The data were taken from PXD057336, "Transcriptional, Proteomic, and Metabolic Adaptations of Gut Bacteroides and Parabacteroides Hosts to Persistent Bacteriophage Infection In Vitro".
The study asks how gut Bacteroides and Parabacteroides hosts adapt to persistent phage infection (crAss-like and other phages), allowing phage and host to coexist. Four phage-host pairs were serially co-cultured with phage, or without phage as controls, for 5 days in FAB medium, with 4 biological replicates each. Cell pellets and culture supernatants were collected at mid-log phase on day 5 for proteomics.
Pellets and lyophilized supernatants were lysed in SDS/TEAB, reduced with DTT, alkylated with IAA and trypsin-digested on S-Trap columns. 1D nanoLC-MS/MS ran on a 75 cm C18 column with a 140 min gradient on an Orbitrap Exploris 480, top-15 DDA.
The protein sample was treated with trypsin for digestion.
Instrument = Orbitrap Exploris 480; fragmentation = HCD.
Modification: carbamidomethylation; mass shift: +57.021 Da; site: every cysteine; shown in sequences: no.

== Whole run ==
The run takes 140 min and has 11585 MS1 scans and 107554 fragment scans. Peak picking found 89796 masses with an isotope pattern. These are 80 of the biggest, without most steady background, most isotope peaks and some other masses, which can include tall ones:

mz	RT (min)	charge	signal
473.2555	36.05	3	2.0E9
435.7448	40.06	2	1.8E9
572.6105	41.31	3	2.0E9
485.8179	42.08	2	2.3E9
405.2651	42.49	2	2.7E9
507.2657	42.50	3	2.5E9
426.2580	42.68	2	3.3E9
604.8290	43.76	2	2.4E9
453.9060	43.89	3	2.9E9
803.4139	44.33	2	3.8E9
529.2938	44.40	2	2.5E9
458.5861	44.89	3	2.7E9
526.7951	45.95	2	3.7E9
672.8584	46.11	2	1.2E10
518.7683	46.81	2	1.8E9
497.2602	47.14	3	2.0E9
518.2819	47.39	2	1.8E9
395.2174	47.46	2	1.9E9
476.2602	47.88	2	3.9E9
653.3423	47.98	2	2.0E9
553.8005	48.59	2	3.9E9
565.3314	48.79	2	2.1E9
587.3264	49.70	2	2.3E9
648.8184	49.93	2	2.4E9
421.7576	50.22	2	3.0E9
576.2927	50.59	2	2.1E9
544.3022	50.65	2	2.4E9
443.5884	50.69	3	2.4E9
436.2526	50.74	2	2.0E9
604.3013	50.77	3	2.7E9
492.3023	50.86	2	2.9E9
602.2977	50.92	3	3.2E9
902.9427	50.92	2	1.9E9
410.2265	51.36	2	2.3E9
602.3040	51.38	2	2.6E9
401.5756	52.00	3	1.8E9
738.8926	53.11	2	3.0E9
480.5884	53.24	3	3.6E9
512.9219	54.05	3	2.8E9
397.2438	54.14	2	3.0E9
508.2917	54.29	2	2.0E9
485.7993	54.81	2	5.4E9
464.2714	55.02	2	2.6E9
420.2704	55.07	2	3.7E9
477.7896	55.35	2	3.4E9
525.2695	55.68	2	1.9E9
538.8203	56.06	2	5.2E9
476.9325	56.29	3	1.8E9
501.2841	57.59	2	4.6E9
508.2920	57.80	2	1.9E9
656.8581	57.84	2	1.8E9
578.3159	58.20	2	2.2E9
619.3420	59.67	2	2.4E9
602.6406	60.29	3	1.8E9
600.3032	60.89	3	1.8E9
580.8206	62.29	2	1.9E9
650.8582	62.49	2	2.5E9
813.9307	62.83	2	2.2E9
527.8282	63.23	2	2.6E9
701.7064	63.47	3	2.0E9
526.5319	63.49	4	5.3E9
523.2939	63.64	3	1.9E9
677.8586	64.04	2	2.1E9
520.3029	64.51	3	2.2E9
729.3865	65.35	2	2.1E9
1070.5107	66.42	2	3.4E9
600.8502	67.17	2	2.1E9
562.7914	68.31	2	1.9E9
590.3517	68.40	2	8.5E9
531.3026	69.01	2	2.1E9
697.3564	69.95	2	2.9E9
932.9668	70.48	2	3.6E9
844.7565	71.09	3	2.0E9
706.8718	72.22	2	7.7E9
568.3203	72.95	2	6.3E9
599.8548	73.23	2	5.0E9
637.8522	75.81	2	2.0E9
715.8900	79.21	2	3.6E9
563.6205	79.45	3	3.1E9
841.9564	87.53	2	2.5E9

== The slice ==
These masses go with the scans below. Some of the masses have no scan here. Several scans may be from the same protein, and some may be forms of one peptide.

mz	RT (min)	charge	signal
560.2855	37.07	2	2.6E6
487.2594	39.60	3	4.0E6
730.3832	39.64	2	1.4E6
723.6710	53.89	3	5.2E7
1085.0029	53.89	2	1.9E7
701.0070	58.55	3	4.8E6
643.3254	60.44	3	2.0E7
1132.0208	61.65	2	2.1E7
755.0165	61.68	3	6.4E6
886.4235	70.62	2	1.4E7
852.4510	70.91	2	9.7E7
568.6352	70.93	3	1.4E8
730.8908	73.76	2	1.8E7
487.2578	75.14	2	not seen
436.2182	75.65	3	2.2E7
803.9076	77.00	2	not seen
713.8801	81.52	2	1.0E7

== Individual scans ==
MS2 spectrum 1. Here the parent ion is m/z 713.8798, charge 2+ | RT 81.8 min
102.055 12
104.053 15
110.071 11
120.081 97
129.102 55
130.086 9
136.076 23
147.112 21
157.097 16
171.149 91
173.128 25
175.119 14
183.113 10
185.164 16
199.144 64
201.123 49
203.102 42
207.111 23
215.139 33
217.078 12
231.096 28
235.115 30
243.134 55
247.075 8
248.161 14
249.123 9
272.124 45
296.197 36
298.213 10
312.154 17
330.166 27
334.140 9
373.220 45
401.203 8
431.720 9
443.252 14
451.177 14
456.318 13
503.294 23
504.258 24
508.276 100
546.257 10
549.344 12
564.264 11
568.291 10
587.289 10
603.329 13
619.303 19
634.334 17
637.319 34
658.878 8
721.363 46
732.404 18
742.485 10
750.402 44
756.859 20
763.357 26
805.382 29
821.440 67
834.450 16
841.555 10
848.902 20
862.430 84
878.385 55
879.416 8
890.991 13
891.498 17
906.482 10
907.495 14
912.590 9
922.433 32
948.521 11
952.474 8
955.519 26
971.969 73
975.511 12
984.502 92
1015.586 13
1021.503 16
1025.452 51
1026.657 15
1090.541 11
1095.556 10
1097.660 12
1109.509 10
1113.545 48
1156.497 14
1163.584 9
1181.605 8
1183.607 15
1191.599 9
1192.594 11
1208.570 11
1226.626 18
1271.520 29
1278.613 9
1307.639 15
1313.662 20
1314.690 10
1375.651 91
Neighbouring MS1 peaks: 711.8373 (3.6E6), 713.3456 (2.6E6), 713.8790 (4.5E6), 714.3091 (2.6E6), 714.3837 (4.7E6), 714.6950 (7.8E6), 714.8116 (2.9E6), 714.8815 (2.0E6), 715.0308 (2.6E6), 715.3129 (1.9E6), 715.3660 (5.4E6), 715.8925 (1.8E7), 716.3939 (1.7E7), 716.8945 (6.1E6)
Possible sequences: {"LSLEYAIEPYTK": "very strong"}
From: Uncharacterized protein (DWZ95_11715, A0A3E4KTU7, Bacteroides intestinalis)
Assignments:
102.055 → imm(E)
129.102 → y1-H2O
130.086 → y1-NH3
136.076 → imm(Y)
147.112 → y1
173.128 → a2
183.113 → b2-H2O
201.123 → b2
248.161 → y2
296.197 → b3-H2O
312.154 → internal-SLE-H2O
330.166 → internal-SLE
443.252 → b4
508.276 → y4
619.303 → y5-H2O
637.319 → y5
750.402 → y6
821.440 → y7
984.502 → y8
1113.545 → y9
1226.626 → y10
1313.662 → y11
Further peaks fit a co-eluting peptide: GVDMFDCVMPTR, charge 2, m/z 714.31; its peaks: b2 157.097, y1 175.119, b3 272.124, y3 373.220, y4 504.258, y5 603.329, y6 763.357, y7 878.385, y8 1025.452, y9 1156.497, y10 1271.520

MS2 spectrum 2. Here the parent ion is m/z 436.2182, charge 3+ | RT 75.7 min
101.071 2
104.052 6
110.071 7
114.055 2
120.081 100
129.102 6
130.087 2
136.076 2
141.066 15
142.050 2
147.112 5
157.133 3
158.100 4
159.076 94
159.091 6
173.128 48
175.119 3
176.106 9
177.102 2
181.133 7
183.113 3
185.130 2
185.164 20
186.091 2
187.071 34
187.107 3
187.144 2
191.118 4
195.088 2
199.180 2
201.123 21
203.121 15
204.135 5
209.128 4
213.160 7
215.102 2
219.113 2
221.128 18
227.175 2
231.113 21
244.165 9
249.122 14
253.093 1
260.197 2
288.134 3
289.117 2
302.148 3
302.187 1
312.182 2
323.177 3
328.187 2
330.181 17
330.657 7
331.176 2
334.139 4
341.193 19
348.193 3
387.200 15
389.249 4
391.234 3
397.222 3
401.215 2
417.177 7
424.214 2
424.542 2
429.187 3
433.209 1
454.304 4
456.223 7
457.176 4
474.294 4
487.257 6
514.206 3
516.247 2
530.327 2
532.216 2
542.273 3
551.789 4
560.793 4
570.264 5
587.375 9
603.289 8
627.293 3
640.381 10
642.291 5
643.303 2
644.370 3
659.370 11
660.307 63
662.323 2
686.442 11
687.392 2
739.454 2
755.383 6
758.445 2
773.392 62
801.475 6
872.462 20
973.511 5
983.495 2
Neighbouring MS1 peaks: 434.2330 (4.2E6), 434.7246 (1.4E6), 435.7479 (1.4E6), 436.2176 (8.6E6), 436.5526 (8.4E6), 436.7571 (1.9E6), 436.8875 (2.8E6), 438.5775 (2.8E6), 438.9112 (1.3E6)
Possible sequences: {"DAFTVLGFDHGK": "very strong"}
From: Uncharacterized protein (DWZ95_11715, A0A3E4KTU7, Bacteroides intestinalis)
Assignments:
110.071 → imm(H)
120.081 → imm(F)
129.102 → y1-H2O
130.087 → y1-NH3
147.112 → y1
159.076 → a2
173.128 → internal-TV-CO
183.113 → internal-TV-H2O
185.164 → internal-VL-CO
187.071 → b2
187.107 → y2-NH3
191.118 → internal-AF-CO
195.088 → internal-HG
201.123 → internal-TV
204.135 → y2
213.160 → internal-VL
219.113 → internal-AF
221.128 → internal-FT-CO
231.113 → internal-FT-H2O
249.122 → internal-FT
253.093 → internal-DH
302.148 → y5++
330.181 → internal-FTV-H2O
330.657 → y6++
334.139 → b3
341.193 → y3
348.193 → internal-FTV
387.200 → y7++
417.177 → b4-H2O
433.209 → internal-LGFD
456.223 → y4
487.257 → y9++
516.247 → b5-H2O
551.789 → y10-H2O++
560.793 → y10++
603.289 → y5
660.307 → y6
755.383 → y7-H2O
773.392 → y7
872.462 → y8
973.511 → y9
Further peaks fit a co-eluting peptide: ADVLDVLK, charge 2, m/z 436.76; its peaks: y2 260.197, y4 474.294, y5 587.375, y6 686.442, y7 801.475

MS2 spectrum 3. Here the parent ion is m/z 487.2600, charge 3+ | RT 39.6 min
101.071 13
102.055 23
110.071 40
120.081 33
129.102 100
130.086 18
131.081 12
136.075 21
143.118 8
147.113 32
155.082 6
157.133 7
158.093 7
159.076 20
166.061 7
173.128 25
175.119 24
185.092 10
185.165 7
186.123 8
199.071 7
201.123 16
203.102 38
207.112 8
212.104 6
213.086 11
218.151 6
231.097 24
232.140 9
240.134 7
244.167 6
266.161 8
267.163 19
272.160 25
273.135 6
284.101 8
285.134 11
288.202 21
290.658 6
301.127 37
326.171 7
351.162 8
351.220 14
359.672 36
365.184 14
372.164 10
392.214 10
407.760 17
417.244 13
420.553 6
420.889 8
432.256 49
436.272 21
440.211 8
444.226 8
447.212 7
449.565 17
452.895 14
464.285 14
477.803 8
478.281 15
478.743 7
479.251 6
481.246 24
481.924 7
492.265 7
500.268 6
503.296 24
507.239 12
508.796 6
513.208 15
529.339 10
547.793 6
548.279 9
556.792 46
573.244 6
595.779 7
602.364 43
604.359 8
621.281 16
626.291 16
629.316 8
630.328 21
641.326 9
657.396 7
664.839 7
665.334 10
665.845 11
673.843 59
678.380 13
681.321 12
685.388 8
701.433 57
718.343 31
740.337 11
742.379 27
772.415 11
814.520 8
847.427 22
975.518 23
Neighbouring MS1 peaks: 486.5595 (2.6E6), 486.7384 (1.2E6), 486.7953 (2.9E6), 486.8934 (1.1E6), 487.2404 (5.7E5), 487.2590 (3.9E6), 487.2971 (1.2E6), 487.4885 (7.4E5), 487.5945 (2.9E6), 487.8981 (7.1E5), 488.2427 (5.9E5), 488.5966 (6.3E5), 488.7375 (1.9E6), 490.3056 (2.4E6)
Possible sequences: {"ISFHKENTASIGR": "very strong"}
From: Uncharacterized protein (DWZ95_11715, A0A3E4KTU7, Bacteroides intestinalis)
Assignments:
102.055 → imm(E)
110.071 → imm(H)
120.081 → imm(F)
158.093 → y1-NH3
173.128 → a2
175.119 → y1
201.123 → b2
232.140 → y2
272.160 → internal-ASI
372.164 → internal-SFH
420.553 → y11+++
420.889 → y11+++ M+1
432.256 → y4
449.565 → y12+++
503.296 → y5
547.793 → y10-H2O++
548.279 → y10-NH3++
556.792 → y10++
630.328 → y11++
664.839 → y12-H2O++
665.334 → y12-NH3++
673.843 → y12++
847.427 → y8
975.518 → y9
Further peaks fit a co-eluting peptide: YHPDLNPNDSSAK, charge 3, m/z 486.56; its peaks: y1 147.113, y2 218.151, b2 301.127, y4 392.214, y5 507.239, b4 513.208, y6 621.281, b5 626.291, b6 740.337

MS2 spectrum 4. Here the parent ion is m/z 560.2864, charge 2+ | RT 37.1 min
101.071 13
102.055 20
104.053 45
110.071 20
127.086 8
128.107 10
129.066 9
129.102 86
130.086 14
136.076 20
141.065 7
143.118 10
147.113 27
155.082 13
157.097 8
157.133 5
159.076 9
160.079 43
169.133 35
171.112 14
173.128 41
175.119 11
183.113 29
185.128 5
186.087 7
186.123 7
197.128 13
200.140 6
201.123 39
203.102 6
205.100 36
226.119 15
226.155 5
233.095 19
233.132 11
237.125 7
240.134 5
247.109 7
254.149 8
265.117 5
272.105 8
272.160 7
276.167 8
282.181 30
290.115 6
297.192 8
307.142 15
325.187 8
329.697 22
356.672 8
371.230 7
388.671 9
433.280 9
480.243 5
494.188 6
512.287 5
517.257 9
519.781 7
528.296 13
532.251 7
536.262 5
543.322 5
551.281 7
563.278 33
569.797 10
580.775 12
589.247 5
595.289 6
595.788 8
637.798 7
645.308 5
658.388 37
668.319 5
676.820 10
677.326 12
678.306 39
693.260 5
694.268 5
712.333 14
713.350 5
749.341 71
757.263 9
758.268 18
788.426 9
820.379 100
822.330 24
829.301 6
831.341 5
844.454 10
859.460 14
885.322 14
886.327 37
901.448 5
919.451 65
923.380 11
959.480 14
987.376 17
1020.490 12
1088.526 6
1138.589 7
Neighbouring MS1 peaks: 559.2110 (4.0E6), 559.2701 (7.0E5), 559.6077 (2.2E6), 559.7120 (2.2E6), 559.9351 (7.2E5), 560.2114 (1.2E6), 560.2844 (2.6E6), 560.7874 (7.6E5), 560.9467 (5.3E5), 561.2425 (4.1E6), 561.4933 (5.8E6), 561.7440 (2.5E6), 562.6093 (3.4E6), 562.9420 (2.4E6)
Possible sequences: {"VTVAADGTETR": "very strong"}
From: Uncharacterized protein (DWZ95_11715, A0A3E4KTU7, Bacteroides intestinalis)
Assignments:
102.055 → imm(E)
173.128 → a2
175.119 → y1
183.113 → b2-H2O
201.123 → b2
254.149 → internal-TVA-H2O
272.160 → internal-TVA
276.167 → y2
282.181 → b3-H2O
371.230 → b4
551.281 → prec-H2O++
563.278 → y5
678.306 → y6
749.341 → y7
820.379 → y8
919.451 → y9
1020.490 → y10

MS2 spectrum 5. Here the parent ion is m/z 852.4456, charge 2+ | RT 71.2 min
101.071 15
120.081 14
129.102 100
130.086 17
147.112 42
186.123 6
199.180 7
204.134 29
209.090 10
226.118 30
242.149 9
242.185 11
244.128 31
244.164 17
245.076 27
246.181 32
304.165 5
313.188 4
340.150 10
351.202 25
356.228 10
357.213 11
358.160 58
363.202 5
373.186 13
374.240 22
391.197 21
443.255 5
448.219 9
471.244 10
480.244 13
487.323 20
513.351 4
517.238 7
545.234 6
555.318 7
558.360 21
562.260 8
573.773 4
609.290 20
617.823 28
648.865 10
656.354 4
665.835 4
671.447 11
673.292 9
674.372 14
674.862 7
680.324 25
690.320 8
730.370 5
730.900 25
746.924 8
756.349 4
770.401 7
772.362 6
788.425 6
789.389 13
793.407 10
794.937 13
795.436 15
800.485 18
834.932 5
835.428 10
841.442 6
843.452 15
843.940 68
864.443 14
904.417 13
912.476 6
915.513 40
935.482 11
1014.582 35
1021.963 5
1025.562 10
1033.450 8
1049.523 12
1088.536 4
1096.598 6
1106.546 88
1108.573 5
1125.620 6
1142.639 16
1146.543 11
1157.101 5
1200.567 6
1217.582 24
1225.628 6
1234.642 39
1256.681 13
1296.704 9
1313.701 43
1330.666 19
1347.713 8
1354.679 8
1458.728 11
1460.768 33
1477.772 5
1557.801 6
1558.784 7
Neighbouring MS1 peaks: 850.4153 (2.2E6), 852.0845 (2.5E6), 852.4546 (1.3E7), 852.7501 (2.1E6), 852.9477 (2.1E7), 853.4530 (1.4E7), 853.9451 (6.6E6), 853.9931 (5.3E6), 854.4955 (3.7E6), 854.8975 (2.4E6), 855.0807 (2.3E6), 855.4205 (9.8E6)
Possible sequences: {"DKFGNQVDELALQVK": "strong"}
From: Uncharacterized protein (DWZ95_11715, A0A3E4KTU7, Bacteroides intestinalis)
Assignments:
101.071 → imm(Q)
120.081 → imm(F)
129.102 → y1-H2O
130.086 → y1-NH3
147.112 → y1
226.118 → b2-H2O
242.149 → internal-LQ
244.128 → b2
246.181 → y2
313.188 → internal-ALQ
356.228 → y3-H2O
357.213 → y3-NH3
363.202 → a3
373.186 → b3-H2O
374.240 → y3
391.197 → b3
448.219 → b4
487.323 → y4
517.238 → b9++
545.234 → b5-NH3
558.360 → y5
562.260 → b5
573.773 → b10++
609.290 → b11++
665.835 → b12++
671.447 → y6
673.292 → b6-NH3
690.320 → b6
770.401 → b14-H2O++
772.362 → b7-NH3
789.389 → b7
794.937 → y14++
795.436 → y14++ M+1
800.485 → y7
843.452 → prec-H2O++
843.940 → prec-NH3++
904.417 → b8
915.513 → y8
1014.582 → y9
1033.450 → b9
1125.620 → y10-NH3
1142.639 → y10
1146.543 → b10
1217.582 → b11
1256.681 → y11
1313.701 → y12
1330.666 → b12
1458.728 → b13
1460.768 → y13
1557.801 → b14
Further peaks fit a co-eluting peptide: EDLLKGNAAIAEEFGK, charge 2, m/z 852.94; its peaks: y2 204.134, b2 245.076, y3 351.202, b3 358.160, b4 471.244, y4 480.244, y6 680.324, y7 793.407, b8 841.442, y8 864.443, b9 912.476, y9 935.482, b10 1025.562, y10 1049.523, b11 1096.598, y11 1106.546, y12 1234.642, b13 1354.679

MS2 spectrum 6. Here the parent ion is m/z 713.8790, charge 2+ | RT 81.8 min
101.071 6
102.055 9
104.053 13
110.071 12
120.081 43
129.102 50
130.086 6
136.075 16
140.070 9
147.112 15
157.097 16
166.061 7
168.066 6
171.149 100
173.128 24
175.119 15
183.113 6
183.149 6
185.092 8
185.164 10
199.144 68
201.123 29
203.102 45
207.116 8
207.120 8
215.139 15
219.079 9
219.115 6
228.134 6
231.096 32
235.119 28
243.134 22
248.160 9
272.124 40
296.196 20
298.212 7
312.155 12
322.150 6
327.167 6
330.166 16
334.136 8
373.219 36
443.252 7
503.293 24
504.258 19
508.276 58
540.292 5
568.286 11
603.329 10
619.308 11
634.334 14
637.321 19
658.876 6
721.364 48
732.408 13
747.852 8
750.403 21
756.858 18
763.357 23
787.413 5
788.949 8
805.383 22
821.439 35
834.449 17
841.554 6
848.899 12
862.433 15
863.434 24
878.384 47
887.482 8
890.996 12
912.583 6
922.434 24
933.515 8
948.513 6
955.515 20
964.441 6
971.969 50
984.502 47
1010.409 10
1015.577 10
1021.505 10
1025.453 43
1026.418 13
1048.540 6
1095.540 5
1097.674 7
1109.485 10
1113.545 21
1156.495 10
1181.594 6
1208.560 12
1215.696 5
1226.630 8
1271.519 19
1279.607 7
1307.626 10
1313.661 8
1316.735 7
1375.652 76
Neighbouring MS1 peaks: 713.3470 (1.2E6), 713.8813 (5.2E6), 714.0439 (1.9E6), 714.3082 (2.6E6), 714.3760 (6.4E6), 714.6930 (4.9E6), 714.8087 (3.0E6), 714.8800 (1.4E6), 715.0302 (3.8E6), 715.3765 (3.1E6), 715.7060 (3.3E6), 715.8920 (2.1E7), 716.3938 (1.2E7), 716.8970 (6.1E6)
Same precursor as scan 1 and at about the same time. Recurring here: scan 1's y4, y5, y6, y7, y8, y9, y10 and y11.
Possible sequences: {"LSLEYAIEPYTK": "very strong"}
From: Uncharacterized protein (DWZ95_11715, A0A3E4KTU7, Bacteroides intestinalis)
Assignments:
102.055 → imm(E)
129.102 → y1-H2O
130.086 → y1-NH3
136.075 → imm(Y)
147.112 → y1
173.128 → a2
183.113 → b2-H2O
201.123 → b2
248.160 → y2
296.196 → b3-H2O
312.155 → internal-SLE-H2O
330.166 → internal-SLE
443.252 → b4
508.276 → y4
619.308 → y5-H2O
637.321 → y5
750.403 → y6
821.439 → y7
984.502 → y8
1095.540 → y9-H2O
1113.545 → y9
1226.630 → y10
1313.661 → y11
Further peaks fit a co-eluting peptide: VVVFSPHPDDDVISMGGTIR, charge 3, m/z 714.36; its peaks: y1 175.119, b2 199.144, b3 298.212, y5 503.293, y6 634.334, y7 721.364, y8 834.449, y9 933.515, y10 1048.540, b11 1208.560, b12 1307.626, y13 1375.652

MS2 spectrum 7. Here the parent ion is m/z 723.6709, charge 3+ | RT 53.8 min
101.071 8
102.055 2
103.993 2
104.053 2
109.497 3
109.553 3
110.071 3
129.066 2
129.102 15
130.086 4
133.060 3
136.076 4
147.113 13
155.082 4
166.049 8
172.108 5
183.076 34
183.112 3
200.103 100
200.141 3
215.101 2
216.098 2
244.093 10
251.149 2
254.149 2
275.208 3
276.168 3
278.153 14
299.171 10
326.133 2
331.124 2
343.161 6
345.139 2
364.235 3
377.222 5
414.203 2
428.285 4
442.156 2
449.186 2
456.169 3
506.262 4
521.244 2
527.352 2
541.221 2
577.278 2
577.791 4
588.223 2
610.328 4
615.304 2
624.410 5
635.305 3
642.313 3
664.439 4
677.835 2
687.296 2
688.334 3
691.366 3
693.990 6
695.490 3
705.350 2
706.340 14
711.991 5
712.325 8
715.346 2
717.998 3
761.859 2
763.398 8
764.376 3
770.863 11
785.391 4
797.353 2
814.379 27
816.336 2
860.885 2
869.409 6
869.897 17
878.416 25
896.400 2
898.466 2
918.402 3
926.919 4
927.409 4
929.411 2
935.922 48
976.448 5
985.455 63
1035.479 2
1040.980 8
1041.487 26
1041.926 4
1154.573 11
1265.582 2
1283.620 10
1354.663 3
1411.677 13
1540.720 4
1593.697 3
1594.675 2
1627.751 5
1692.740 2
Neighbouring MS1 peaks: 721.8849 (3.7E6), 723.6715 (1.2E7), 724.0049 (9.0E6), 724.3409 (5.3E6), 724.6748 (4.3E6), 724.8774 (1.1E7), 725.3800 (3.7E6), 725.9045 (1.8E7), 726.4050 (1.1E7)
Possible sequences: {"AQVDQSEGAEIYDKEEVMK": "very strong"}
From: Uncharacterized protein (DWZ95_11715, A0A3E4KTU7, Bacteroides intestinalis)
Assignments:
101.071 → imm(Q)
102.055 → imm(E)
104.053 → imm(M)
129.066 → internal-GA
129.102 → y1-H2O
130.086 → y1-NH3
136.076 → imm(Y)
147.113 → y1
172.108 → a2
183.076 → b2-NH3
200.103 → b2
215.101 → internal-VD
216.098 → internal-QS
244.093 → internal-DQ
278.153 → y2
299.171 → b3
331.124 → internal-DQS
343.161 → internal-QVD
345.139 → internal-QSE
377.222 → y3
506.262 → y4
521.244 → y8++
577.791 → y9++
635.305 → y5
642.313 → y10++
677.835 → y11++
706.340 → y12++
717.998 → prec-NH3+++
761.859 → y13-H2O++
763.398 → y6
770.863 → y13++
814.379 → y14++
869.409 → y15-H2O++
869.897 → y15-NH3++
926.919 → y16-H2O++
927.409 → y16-NH3++
935.922 → y16++
976.448 → y17-H2O++
985.455 → y17++
1040.980 → y18-NH3++
1041.487 → y8
1154.573 → y9
1283.620 → y10
1354.663 → y11
1411.677 → y12
1540.720 → y13
1627.751 → y14

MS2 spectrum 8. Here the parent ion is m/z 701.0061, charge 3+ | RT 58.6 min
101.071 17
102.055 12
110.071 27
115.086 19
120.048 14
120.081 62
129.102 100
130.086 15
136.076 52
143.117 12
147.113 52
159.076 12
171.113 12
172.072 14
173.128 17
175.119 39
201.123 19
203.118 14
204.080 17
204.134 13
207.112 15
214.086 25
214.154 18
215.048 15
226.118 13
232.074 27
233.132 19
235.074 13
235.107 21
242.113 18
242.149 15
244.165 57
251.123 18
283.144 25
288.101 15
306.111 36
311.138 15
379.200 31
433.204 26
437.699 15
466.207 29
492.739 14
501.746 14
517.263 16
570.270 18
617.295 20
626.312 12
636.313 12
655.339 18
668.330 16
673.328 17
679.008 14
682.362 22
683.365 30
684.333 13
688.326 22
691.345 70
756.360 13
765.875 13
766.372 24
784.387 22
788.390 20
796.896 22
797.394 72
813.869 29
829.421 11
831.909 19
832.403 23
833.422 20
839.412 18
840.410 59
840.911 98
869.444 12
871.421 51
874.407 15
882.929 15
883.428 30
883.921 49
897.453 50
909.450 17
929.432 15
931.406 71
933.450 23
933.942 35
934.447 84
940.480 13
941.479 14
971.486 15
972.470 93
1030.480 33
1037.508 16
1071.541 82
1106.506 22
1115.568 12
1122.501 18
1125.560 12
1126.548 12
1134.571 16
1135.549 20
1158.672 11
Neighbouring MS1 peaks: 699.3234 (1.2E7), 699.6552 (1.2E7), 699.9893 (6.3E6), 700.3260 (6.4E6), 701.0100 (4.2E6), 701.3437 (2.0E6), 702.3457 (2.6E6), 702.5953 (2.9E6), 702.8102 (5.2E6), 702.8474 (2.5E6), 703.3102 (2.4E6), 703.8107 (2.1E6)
Possible sequences: {"NSKESAAADGVVTSEYITMK": "very strong"}
From: Uncharacterized protein (DWZ95_11715, A0A3E4KTU7, Bacteroides intestinalis)
Assignments:
102.055 → imm(E)
129.102 → y1-H2O
130.086 → y1-NH3
136.076 → imm(Y)
147.113 → y1
379.200 → y3
437.699 → b9++
466.207 → b10++
617.295 → b6
655.339 → y5
688.326 → b7
766.372 → y6-H2O
784.387 → y6
871.421 → y7
931.406 → b10
972.470 → y8
1030.480 → b11
1071.541 → y9

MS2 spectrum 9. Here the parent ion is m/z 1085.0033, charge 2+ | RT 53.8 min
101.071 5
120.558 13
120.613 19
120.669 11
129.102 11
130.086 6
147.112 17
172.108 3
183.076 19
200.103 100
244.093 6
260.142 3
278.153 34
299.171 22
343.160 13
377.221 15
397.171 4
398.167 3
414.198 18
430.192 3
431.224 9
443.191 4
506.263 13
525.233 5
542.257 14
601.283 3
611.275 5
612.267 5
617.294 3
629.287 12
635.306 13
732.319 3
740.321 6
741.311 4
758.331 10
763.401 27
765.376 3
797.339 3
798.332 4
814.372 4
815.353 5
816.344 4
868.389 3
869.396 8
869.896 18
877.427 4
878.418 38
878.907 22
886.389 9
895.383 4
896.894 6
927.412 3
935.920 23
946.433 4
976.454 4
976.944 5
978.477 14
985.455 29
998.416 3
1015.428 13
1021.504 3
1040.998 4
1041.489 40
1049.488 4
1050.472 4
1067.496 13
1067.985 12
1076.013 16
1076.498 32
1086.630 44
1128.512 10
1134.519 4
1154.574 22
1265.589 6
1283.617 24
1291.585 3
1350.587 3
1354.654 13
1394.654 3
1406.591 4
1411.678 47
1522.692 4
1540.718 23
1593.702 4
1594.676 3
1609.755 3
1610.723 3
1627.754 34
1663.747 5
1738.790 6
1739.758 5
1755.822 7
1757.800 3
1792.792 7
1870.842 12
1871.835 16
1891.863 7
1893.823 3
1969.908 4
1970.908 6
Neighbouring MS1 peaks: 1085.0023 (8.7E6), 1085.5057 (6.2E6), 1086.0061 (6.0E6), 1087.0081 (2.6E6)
Same neutral mass as scan 7, in a different charge state and at about the same time. Shared peaks include that scan's y10, y11, y12, y13, y14, y14++, y16++ and y17++.
Possible sequences: {"AQVDQSEGAEIYDKEEVMK": "very strong"}
From: Uncharacterized protein (DWZ95_11715, A0A3E4KTU7, Bacteroides intestinalis)
Assignments:
101.071 → imm(Q)
129.102 → y1-H2O
130.086 → y1-NH3
147.112 → y1
172.108 → a2
183.076 → b2-NH3
200.103 → b2
244.093 → internal-DQ
260.142 → y2-H2O
278.153 → y2
299.171 → b3
343.160 → internal-QVD
377.221 → y3
397.171 → b4-NH3
414.198 → b4
430.192 → internal-VDQS
506.263 → y4
525.233 → b5-NH3
542.257 → b5
611.275 → b6-H2O
612.267 → b6-NH3
617.294 → y5-H2O
629.287 → b6
635.306 → y5
740.321 → b7-H2O
741.311 → b7-NH3
758.331 → b7
763.401 → y6
797.339 → b8-H2O
798.332 → b8-NH3
814.372 → y14++
815.353 → b8
869.396 → y15-H2O++
869.896 → y15-NH3++
878.418 → y7
886.389 → b9
896.894 → b16++
927.412 → y16-NH3++
935.920 → y16++
946.433 → b17++
976.454 → y17-H2O++
976.944 → y17-NH3++
985.455 → y17++
1015.428 → b10
1041.489 → y8
1049.488 → y18++
1076.498 → prec-NH3++
1128.512 → b11
1154.574 → y9
1283.617 → y10
1291.585 → b12
1354.654 → y11
1394.654 → y12-NH3
1406.591 → b13
1411.678 → y12
1522.692 → y13-H2O
1540.718 → y13
1609.755 → y14-H2O
1610.723 → y14-NH3
1627.754 → y14
1663.747 → b15
1738.790 → y15-NH3
1755.822 → y15
1792.792 → b16
1870.842 → y16
1871.835 → y16 M+1
1891.863 → b17
1969.908 → y17
1970.908 → y17 M+1

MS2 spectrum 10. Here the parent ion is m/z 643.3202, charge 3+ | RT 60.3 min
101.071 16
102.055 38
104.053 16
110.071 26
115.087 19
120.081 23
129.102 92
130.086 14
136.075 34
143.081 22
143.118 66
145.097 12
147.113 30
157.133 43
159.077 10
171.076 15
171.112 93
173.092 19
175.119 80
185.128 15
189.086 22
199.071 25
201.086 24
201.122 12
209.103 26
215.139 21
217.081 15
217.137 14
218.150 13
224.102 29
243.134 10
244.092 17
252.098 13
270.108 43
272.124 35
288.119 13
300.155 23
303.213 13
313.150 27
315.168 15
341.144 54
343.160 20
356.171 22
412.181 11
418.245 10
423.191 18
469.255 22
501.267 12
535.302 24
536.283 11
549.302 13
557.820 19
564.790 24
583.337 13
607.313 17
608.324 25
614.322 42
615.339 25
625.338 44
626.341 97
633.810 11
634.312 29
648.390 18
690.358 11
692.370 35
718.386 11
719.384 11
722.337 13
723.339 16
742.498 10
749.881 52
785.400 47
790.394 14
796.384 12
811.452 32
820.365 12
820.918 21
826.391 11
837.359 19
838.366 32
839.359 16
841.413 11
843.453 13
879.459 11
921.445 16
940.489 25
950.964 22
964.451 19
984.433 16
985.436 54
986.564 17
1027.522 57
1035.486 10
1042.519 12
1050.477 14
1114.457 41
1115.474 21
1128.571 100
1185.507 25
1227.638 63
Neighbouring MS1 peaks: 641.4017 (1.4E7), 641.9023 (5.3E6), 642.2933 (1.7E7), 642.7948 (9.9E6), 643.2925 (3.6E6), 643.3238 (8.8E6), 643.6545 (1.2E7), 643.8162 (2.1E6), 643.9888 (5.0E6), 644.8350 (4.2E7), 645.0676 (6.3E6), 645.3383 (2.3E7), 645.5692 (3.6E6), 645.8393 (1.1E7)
Possible sequences: {"ESAAADGVVTSEYITMKR": "very strong"}
From: Uncharacterized protein (DWZ95_11715, A0A3E4KTU7, Bacteroides intestinalis)
Assignments:
102.055 → a1
104.053 → imm(M)
136.075 → imm(Y)
175.119 → y1
189.086 → a2
199.071 → b2-H2O
217.081 → b2
244.092 → internal-ADG
270.108 → b3-H2O
272.124 → internal-DGV
288.119 → b3
303.213 → y2
341.144 → b4-H2O
343.160 → internal-ADGV
412.181 → b5-H2O
535.302 → y4
564.790 → y9++
614.322 → y10++
648.390 → y5
692.370 → y12++
749.881 → y13++
785.400 → y14++
811.452 → y6
820.918 → y15++
940.489 → y7
1027.522 → y8
1128.571 → y9
1227.638 → y10
Further peaks fit a co-eluting peptide: VAEFDDALM(+15.99)EK, charge 2, m/z 642.29; its peaks: y1 147.113, b2 171.112, b3 300.155, y3 423.191, y5 607.313, y6 722.337, y7 837.359, y8 984.433

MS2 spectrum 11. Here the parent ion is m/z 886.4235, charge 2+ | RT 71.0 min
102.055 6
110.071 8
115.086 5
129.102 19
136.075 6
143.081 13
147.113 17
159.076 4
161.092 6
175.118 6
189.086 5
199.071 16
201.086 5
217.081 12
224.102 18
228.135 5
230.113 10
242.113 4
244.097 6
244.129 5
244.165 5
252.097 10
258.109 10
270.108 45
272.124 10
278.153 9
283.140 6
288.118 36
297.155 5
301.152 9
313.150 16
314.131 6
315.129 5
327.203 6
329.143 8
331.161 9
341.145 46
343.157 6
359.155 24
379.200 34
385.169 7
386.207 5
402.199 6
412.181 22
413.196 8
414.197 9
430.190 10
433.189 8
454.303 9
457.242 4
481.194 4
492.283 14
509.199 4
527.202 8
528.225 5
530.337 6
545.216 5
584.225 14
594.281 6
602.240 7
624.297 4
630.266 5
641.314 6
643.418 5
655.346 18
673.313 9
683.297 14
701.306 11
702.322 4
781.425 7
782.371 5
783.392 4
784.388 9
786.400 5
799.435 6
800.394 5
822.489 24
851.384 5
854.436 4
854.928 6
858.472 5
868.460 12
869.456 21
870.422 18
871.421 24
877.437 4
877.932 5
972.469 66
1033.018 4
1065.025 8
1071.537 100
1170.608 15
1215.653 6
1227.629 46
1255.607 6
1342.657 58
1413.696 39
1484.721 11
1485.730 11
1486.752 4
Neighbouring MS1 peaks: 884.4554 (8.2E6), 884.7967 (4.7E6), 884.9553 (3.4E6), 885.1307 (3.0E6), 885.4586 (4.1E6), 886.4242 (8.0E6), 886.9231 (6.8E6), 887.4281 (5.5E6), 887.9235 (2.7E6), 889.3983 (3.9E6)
Compared with scan 10, this peptide measures about 156.11 Da lighter. The peaks in common include scan 10's b2 and b3. Shifted by that mass: that scan's y4 to 379.200 (y3 here), y5 to 492.283 (y4 here), y6 to 655.346 (y5 here), y7 to 784.388 (y6 here), y8 to 871.421 (y7 here).
Possible sequences: {"ESAAADGVVTSEYITMK": "very strong"}
From: Uncharacterized protein (DWZ95_11715, A0A3E4KTU7, Bacteroides intestinalis)
Assignments:
102.055 → a1
115.086 → internal-AA-CO
129.102 → y1-H2O
136.075 → imm(Y)
143.081 → internal-AA
147.113 → y1
159.076 → internal-SA
189.086 → a2
199.071 → b2-H2O
217.081 → b2
230.113 → internal-SAA
258.109 → internal-AAD
270.108 → b3-H2O
272.124 → internal-DGV
278.153 → y2
288.118 → b3
301.152 → internal-SAAA
315.129 → internal-AADG
329.143 → internal-AAAD
331.161 → a4
341.145 → b4-H2O
343.157 → internal-ADGV
359.155 → b4
379.200 → y3
402.199 → a5
412.181 → b5-H2O
430.190 → b5
481.194 → internal-TSEY
492.283 → y4
545.216 → b6
584.225 → b7-H2O
602.240 → b7
655.346 → y5
673.313 → a8
683.297 → b8-H2O
701.306 → b8
782.371 → b9-H2O
784.388 → y6
871.421 → y7
972.469 → y8
1071.537 → y9
1170.608 → y10
1227.629 → y11
1342.657 → y12
1413.696 → y13
1484.721 → y14
1485.730 → y14 M+1

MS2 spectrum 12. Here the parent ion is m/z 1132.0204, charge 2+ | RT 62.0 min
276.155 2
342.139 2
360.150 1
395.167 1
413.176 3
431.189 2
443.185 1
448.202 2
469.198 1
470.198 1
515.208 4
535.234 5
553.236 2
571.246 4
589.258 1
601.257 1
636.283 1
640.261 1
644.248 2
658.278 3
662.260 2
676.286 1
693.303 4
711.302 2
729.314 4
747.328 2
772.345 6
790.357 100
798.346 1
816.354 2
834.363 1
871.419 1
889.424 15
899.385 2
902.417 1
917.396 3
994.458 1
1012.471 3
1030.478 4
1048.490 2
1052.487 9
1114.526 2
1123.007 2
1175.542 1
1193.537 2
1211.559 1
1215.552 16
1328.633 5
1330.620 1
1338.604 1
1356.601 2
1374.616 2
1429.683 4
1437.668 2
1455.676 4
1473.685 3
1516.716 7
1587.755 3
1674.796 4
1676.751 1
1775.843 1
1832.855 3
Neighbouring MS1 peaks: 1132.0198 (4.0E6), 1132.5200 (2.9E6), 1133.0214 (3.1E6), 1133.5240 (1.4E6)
Possible sequences: {"GASGSAGTSASTIYYVPGTSGDEK": "very strong"}
From: Uncharacterized protein (DWZ95_11715, A0A3E4KTU7, Bacteroides intestinalis)
Assignments:
276.155 → y2
342.139 → b5-H2O
360.150 → b5
413.176 → b6-H2O
431.189 → b6
448.202 → y4
470.198 → b7-H2O
515.208 → internal-PGTSGD
535.234 → y5
571.246 → b8-H2O
589.258 → b8
636.283 → y6
658.278 → b9-H2O
676.286 → b9
693.303 → y7
729.314 → b10-H2O
747.328 → b10
772.345 → y8-H2O
790.357 → y8
816.354 → b11-H2O
834.363 → b11
871.419 → y9-H2O
889.424 → y9
917.396 → b12-H2O
1030.478 → b13-H2O
1048.490 → b13
1052.487 → y10
1123.007 → prec-H2O++
1193.537 → b14-H2O
1211.559 → b14
1215.552 → y11
1328.633 → y12
1356.601 → b15-H2O
1374.616 → b15
1429.683 → y13
1455.676 → b16-H2O
1473.685 → b16
1516.716 → y14
1587.755 → y15
1674.796 → y16
1775.843 → y17
1832.855 → y18

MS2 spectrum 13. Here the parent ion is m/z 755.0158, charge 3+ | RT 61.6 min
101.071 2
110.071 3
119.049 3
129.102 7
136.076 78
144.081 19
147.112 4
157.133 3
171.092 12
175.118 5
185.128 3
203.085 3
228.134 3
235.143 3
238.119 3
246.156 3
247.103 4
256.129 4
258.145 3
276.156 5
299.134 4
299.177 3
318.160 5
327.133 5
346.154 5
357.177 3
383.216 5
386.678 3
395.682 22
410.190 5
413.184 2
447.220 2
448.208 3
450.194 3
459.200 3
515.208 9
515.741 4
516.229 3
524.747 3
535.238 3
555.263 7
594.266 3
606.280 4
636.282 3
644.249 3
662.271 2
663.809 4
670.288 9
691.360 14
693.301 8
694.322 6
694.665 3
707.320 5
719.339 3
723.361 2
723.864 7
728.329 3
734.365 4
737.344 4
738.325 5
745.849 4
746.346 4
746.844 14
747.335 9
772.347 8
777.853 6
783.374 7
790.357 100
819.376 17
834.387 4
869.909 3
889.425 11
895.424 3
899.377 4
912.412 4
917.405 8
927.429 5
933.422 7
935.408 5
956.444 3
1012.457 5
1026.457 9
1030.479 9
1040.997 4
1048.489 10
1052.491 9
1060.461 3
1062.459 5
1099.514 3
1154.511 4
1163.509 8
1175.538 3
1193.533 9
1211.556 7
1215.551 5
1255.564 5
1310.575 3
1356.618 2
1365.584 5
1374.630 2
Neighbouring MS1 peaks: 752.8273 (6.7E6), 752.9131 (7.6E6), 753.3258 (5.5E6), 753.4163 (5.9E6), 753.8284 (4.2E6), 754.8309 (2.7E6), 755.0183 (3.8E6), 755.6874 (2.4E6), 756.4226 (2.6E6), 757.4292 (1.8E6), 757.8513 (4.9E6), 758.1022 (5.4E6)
The same neutral mass as scan 12, at another charge and at about the same time. The peaks in common include that scan's y4, y5, y6, y7, y8, y9, y10 and y11.
Possible sequences: {"GASGSAGTSASTIYYVPGTSGDEK": "very strong"}
From: Uncharacterized protein (DWZ95_11715, A0A3E4KTU7, Bacteroides intestinalis)
Assignments:
101.071 → a2
129.102 → y1-H2O
136.076 → imm(Y)
147.112 → y1
238.119 → internal-PGT-H2O
256.129 → internal-PGT
258.145 → y2-H2O
276.156 → y2
327.133 → internal-YY
386.678 → y8-H2O++
395.682 → y8++
448.208 → y4
515.208 → internal-PGTSGD
535.238 → y5
636.282 → y6
693.301 → y7
747.335 → b10
772.347 → y8-H2O
790.357 → y8
889.425 → y9
917.405 → b12-H2O
935.408 → b12
1030.479 → b13-H2O
1048.489 → b13
1052.491 → y10
1193.533 → b14-H2O
1211.556 → b14
1215.551 → y11
1356.618 → b15-H2O
1374.630 → b15

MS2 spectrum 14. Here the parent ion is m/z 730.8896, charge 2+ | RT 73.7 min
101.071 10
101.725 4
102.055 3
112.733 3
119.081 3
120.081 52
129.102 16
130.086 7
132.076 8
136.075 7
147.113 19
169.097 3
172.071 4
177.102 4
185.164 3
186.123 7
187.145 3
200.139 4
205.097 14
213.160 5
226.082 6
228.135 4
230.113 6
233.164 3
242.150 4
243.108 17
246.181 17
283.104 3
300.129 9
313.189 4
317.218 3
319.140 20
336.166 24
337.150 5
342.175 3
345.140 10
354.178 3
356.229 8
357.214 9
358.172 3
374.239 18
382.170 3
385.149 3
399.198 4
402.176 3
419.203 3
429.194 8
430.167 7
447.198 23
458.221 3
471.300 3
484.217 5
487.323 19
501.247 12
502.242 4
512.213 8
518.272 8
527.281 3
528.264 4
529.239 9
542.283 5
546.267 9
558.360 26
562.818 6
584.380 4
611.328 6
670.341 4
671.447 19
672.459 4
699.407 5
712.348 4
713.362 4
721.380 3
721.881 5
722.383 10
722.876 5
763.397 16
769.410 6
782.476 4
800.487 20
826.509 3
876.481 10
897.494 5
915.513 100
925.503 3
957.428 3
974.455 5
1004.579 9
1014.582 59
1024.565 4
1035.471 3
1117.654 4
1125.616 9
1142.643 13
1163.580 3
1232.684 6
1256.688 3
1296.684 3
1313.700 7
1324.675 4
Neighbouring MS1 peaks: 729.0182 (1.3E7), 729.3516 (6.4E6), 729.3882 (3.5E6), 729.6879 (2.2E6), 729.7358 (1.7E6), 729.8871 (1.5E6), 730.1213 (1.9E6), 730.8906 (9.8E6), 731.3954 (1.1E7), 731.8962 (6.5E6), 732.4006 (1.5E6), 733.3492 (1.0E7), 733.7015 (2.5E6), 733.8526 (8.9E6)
Compared with scan 5, this peptide measures about 243.11 Da lighter. The peaks in common include that scan's y5, y6, y7, y8, y9, y10, y11 and y12. Shifted by that mass: that scan's b5 to 319.140 (b3 here), b6 to 447.198 (b4 here), b7 to 546.267 (b5 here), b11 to 974.455 (b9 here).
Possible sequences: {"FGNQVDELALQVK": "very strong"}
From: Uncharacterized protein (DWZ95_11715, A0A3E4KTU7, Bacteroides intestinalis)
Assignments:
101.071 → imm(Q)
102.055 → imm(E)
120.081 → imm(F)
129.102 → y1-H2O
130.086 → y1-NH3
147.113 → y1
172.071 → internal-GN
177.102 → a2
200.139 → internal-QV-CO
205.097 → b2
228.135 → internal-QV
242.150 → internal-LQ
243.108 → internal-NQ
246.181 → y2
300.129 → internal-GNQ
313.189 → internal-ALQ
319.140 → b3
342.175 → internal-NQV
356.229 → y3-H2O
357.214 → y3-NH3
374.239 → y3
399.198 → internal-GNQV
419.203 → a4
429.194 → internal-DELA
430.167 → b4-NH3
447.198 → b4
487.323 → y4
518.272 → a5
529.239 → b5-NH3
546.267 → b5
558.360 → y5
562.818 → y10-H2O++
671.447 → y6
721.881 → prec-H2O++
722.383 → prec-NH3++
782.476 → y7-H2O
800.487 → y7
897.494 → y8-H2O
915.513 → y8
957.428 → b9-NH3
974.455 → b9
1014.582 → y9
1125.616 → y10-NH3
1142.643 → y10
1256.688 → y11
1313.700 → y12
Further peaks fit a co-eluting peptide: TQDIKLPSFDGLK, charge 2, m/z 731.40; its peaks: b2 230.113, y3 317.218, b3 345.140, b4 458.221, b6 699.407, y7 763.397, y8 876.481, y9 1004.579, y10 1117.654, y11 1232.684

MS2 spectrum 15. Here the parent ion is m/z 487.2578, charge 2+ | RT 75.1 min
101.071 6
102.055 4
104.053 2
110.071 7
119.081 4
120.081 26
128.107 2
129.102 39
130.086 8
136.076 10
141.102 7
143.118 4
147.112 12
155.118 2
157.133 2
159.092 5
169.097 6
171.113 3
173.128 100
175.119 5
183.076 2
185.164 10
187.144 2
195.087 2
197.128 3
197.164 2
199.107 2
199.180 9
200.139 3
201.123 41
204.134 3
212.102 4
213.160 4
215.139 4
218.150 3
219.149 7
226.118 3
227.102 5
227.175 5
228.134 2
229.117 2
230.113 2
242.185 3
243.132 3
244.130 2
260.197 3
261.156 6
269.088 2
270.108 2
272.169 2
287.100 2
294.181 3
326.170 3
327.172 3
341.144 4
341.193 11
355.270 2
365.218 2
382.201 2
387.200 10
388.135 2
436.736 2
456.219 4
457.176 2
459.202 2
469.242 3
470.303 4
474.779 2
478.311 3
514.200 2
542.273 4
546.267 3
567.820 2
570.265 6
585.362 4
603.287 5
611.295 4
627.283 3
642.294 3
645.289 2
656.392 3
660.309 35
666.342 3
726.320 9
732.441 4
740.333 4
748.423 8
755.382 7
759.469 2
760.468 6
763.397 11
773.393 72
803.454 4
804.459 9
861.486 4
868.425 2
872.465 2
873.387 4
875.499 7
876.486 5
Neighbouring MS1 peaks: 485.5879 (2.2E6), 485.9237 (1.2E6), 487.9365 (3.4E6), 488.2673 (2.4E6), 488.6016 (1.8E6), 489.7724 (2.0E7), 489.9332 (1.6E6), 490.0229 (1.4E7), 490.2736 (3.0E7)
Compared with scan 2, this peptide measures about 333.13 Da lighter. Recurring here: that scan's y2, y3, y4, y5, y6, y7, y7++ and y8.
Possible sequences: {"TVLGFDHGK": "very strong"}
From: Uncharacterized protein (DWZ95_11715, A0A3E4KTU7, Bacteroides intestinalis)
Assignments:
110.071 → imm(H)
120.081 → imm(F)
129.102 → y1-H2O
130.086 → y1-NH3
143.118 → internal-LG-CO
147.112 → y1
171.113 → internal-LG
173.128 → a2
185.164 → internal-VL-CO
195.087 → internal-HG
201.123 → b2
204.134 → y2
213.160 → internal-VL
341.193 → y3
387.200 → y7++
436.736 → y8++
456.219 → y4
603.287 → y5
642.294 → y6-H2O
660.309 → y6
755.382 → y7-H2O
773.393 → y7
872.465 → y8

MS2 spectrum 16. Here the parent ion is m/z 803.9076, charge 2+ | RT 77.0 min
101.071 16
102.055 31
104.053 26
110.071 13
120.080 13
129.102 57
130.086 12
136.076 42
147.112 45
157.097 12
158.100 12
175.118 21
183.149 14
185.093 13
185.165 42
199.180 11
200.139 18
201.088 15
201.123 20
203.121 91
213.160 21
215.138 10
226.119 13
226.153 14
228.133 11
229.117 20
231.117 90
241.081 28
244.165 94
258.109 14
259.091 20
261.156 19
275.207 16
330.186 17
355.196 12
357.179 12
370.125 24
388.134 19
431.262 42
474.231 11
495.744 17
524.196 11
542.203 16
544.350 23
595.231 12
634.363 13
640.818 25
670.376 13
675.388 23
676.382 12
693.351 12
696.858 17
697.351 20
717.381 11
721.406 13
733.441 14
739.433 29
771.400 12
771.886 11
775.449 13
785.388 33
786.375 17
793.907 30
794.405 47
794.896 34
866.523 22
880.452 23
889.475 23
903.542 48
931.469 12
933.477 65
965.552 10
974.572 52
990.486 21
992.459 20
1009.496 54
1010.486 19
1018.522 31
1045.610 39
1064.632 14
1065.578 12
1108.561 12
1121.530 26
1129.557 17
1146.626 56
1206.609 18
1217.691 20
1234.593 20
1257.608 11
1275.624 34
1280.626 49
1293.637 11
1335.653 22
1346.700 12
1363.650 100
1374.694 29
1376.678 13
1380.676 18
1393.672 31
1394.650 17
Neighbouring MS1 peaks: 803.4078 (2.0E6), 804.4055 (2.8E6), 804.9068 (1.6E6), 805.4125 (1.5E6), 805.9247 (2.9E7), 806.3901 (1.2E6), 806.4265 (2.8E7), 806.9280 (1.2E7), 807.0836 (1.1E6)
Possible sequences: {"MVVEQEDVMIGLNK picked at isotope +2": "very strong"}
From: Uncharacterized protein (DWZ95_11715, A0A3E4KTU7, Bacteroides intestinalis)
Assignments:
101.071 → imm(Q)
102.055 → imm(E)
104.053 → imm(M)
129.102 → y1-H2O
130.086 → y1-NH3
147.112 → y1
203.121 → a2
231.117 → b2
261.156 → y2
330.186 → b3
357.179 → internal-VEQ
431.262 → y4
544.350 → y5
675.388 → y6
793.907 → prec-H2O++
794.405 → prec-NH3++
889.475 → y8
1018.522 → y9
1129.557 → y10-NH3
1257.608 → y11-H2O
1275.624 → y11
1374.694 → y12

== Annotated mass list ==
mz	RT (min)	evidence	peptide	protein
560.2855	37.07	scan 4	VTVAADGTETR	Uncharacterized protein (A0A3E4KTU7)
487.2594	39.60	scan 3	ISFHKENTASIGR	Uncharacterized protein (A0A3E4KTU7)
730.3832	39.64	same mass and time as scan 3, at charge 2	ISFHKENTASIGR	Uncharacterized protein (A0A3E4KTU7)
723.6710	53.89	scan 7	AQVDQSEGAEIYDKEEVMK	Uncharacterized protein (A0A3E4KTU7)
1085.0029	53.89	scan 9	AQVDQSEGAEIYDKEEVMK	Uncharacterized protein (A0A3E4KTU7)
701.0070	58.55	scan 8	NSKESAAADGVVTSEYITMK	Uncharacterized protein (A0A3E4KTU7)
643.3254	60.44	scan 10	ESAAADGVVTSEYITMKR	Uncharacterized protein (A0A3E4KTU7)
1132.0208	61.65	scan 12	GASGSAGTSASTIYYVPGTSGDEK	Uncharacterized protein (A0A3E4KTU7)
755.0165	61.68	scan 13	GASGSAGTSASTIYYVPGTSGDEK	Uncharacterized protein (A0A3E4KTU7)
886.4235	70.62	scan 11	ESAAADGVVTSEYITMK	Uncharacterized protein (A0A3E4KTU7)
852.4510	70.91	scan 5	DKFGNQVDELALQVK	Uncharacterized protein (A0A3E4KTU7)
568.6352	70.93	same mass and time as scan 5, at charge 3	DKFGNQVDELALQVK	Uncharacterized protein (A0A3E4KTU7)
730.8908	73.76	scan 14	FGNQVDELALQVK	Uncharacterized protein (A0A3E4KTU7)
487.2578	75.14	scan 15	TVLGFDHGK	Uncharacterized protein (A0A3E4KTU7)
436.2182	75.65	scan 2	DAFTVLGFDHGK	Uncharacterized protein (A0A3E4KTU7)
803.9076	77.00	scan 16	MVVEQEDVMIGLNK picked at isotope +2	Uncharacterized protein (A0A3E4KTU7)
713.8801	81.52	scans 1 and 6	LSLEYAIEPYTK	Uncharacterized protein (A0A3E4KTU7)

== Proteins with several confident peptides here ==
- Scans 1, 2, 3, 4, 5, 6, 7, 8, 9, 10, 11, 12, 13, 14, 15 and 16: 13 peptides of Uncharacterized protein (DWZ95_11715, A0A3E4KTU7, Bacteroides intestinalis). These scans cover residues 120-143, 149-159, 276-287, 342-391, 484-514 and 523-535 of its 1072 residues.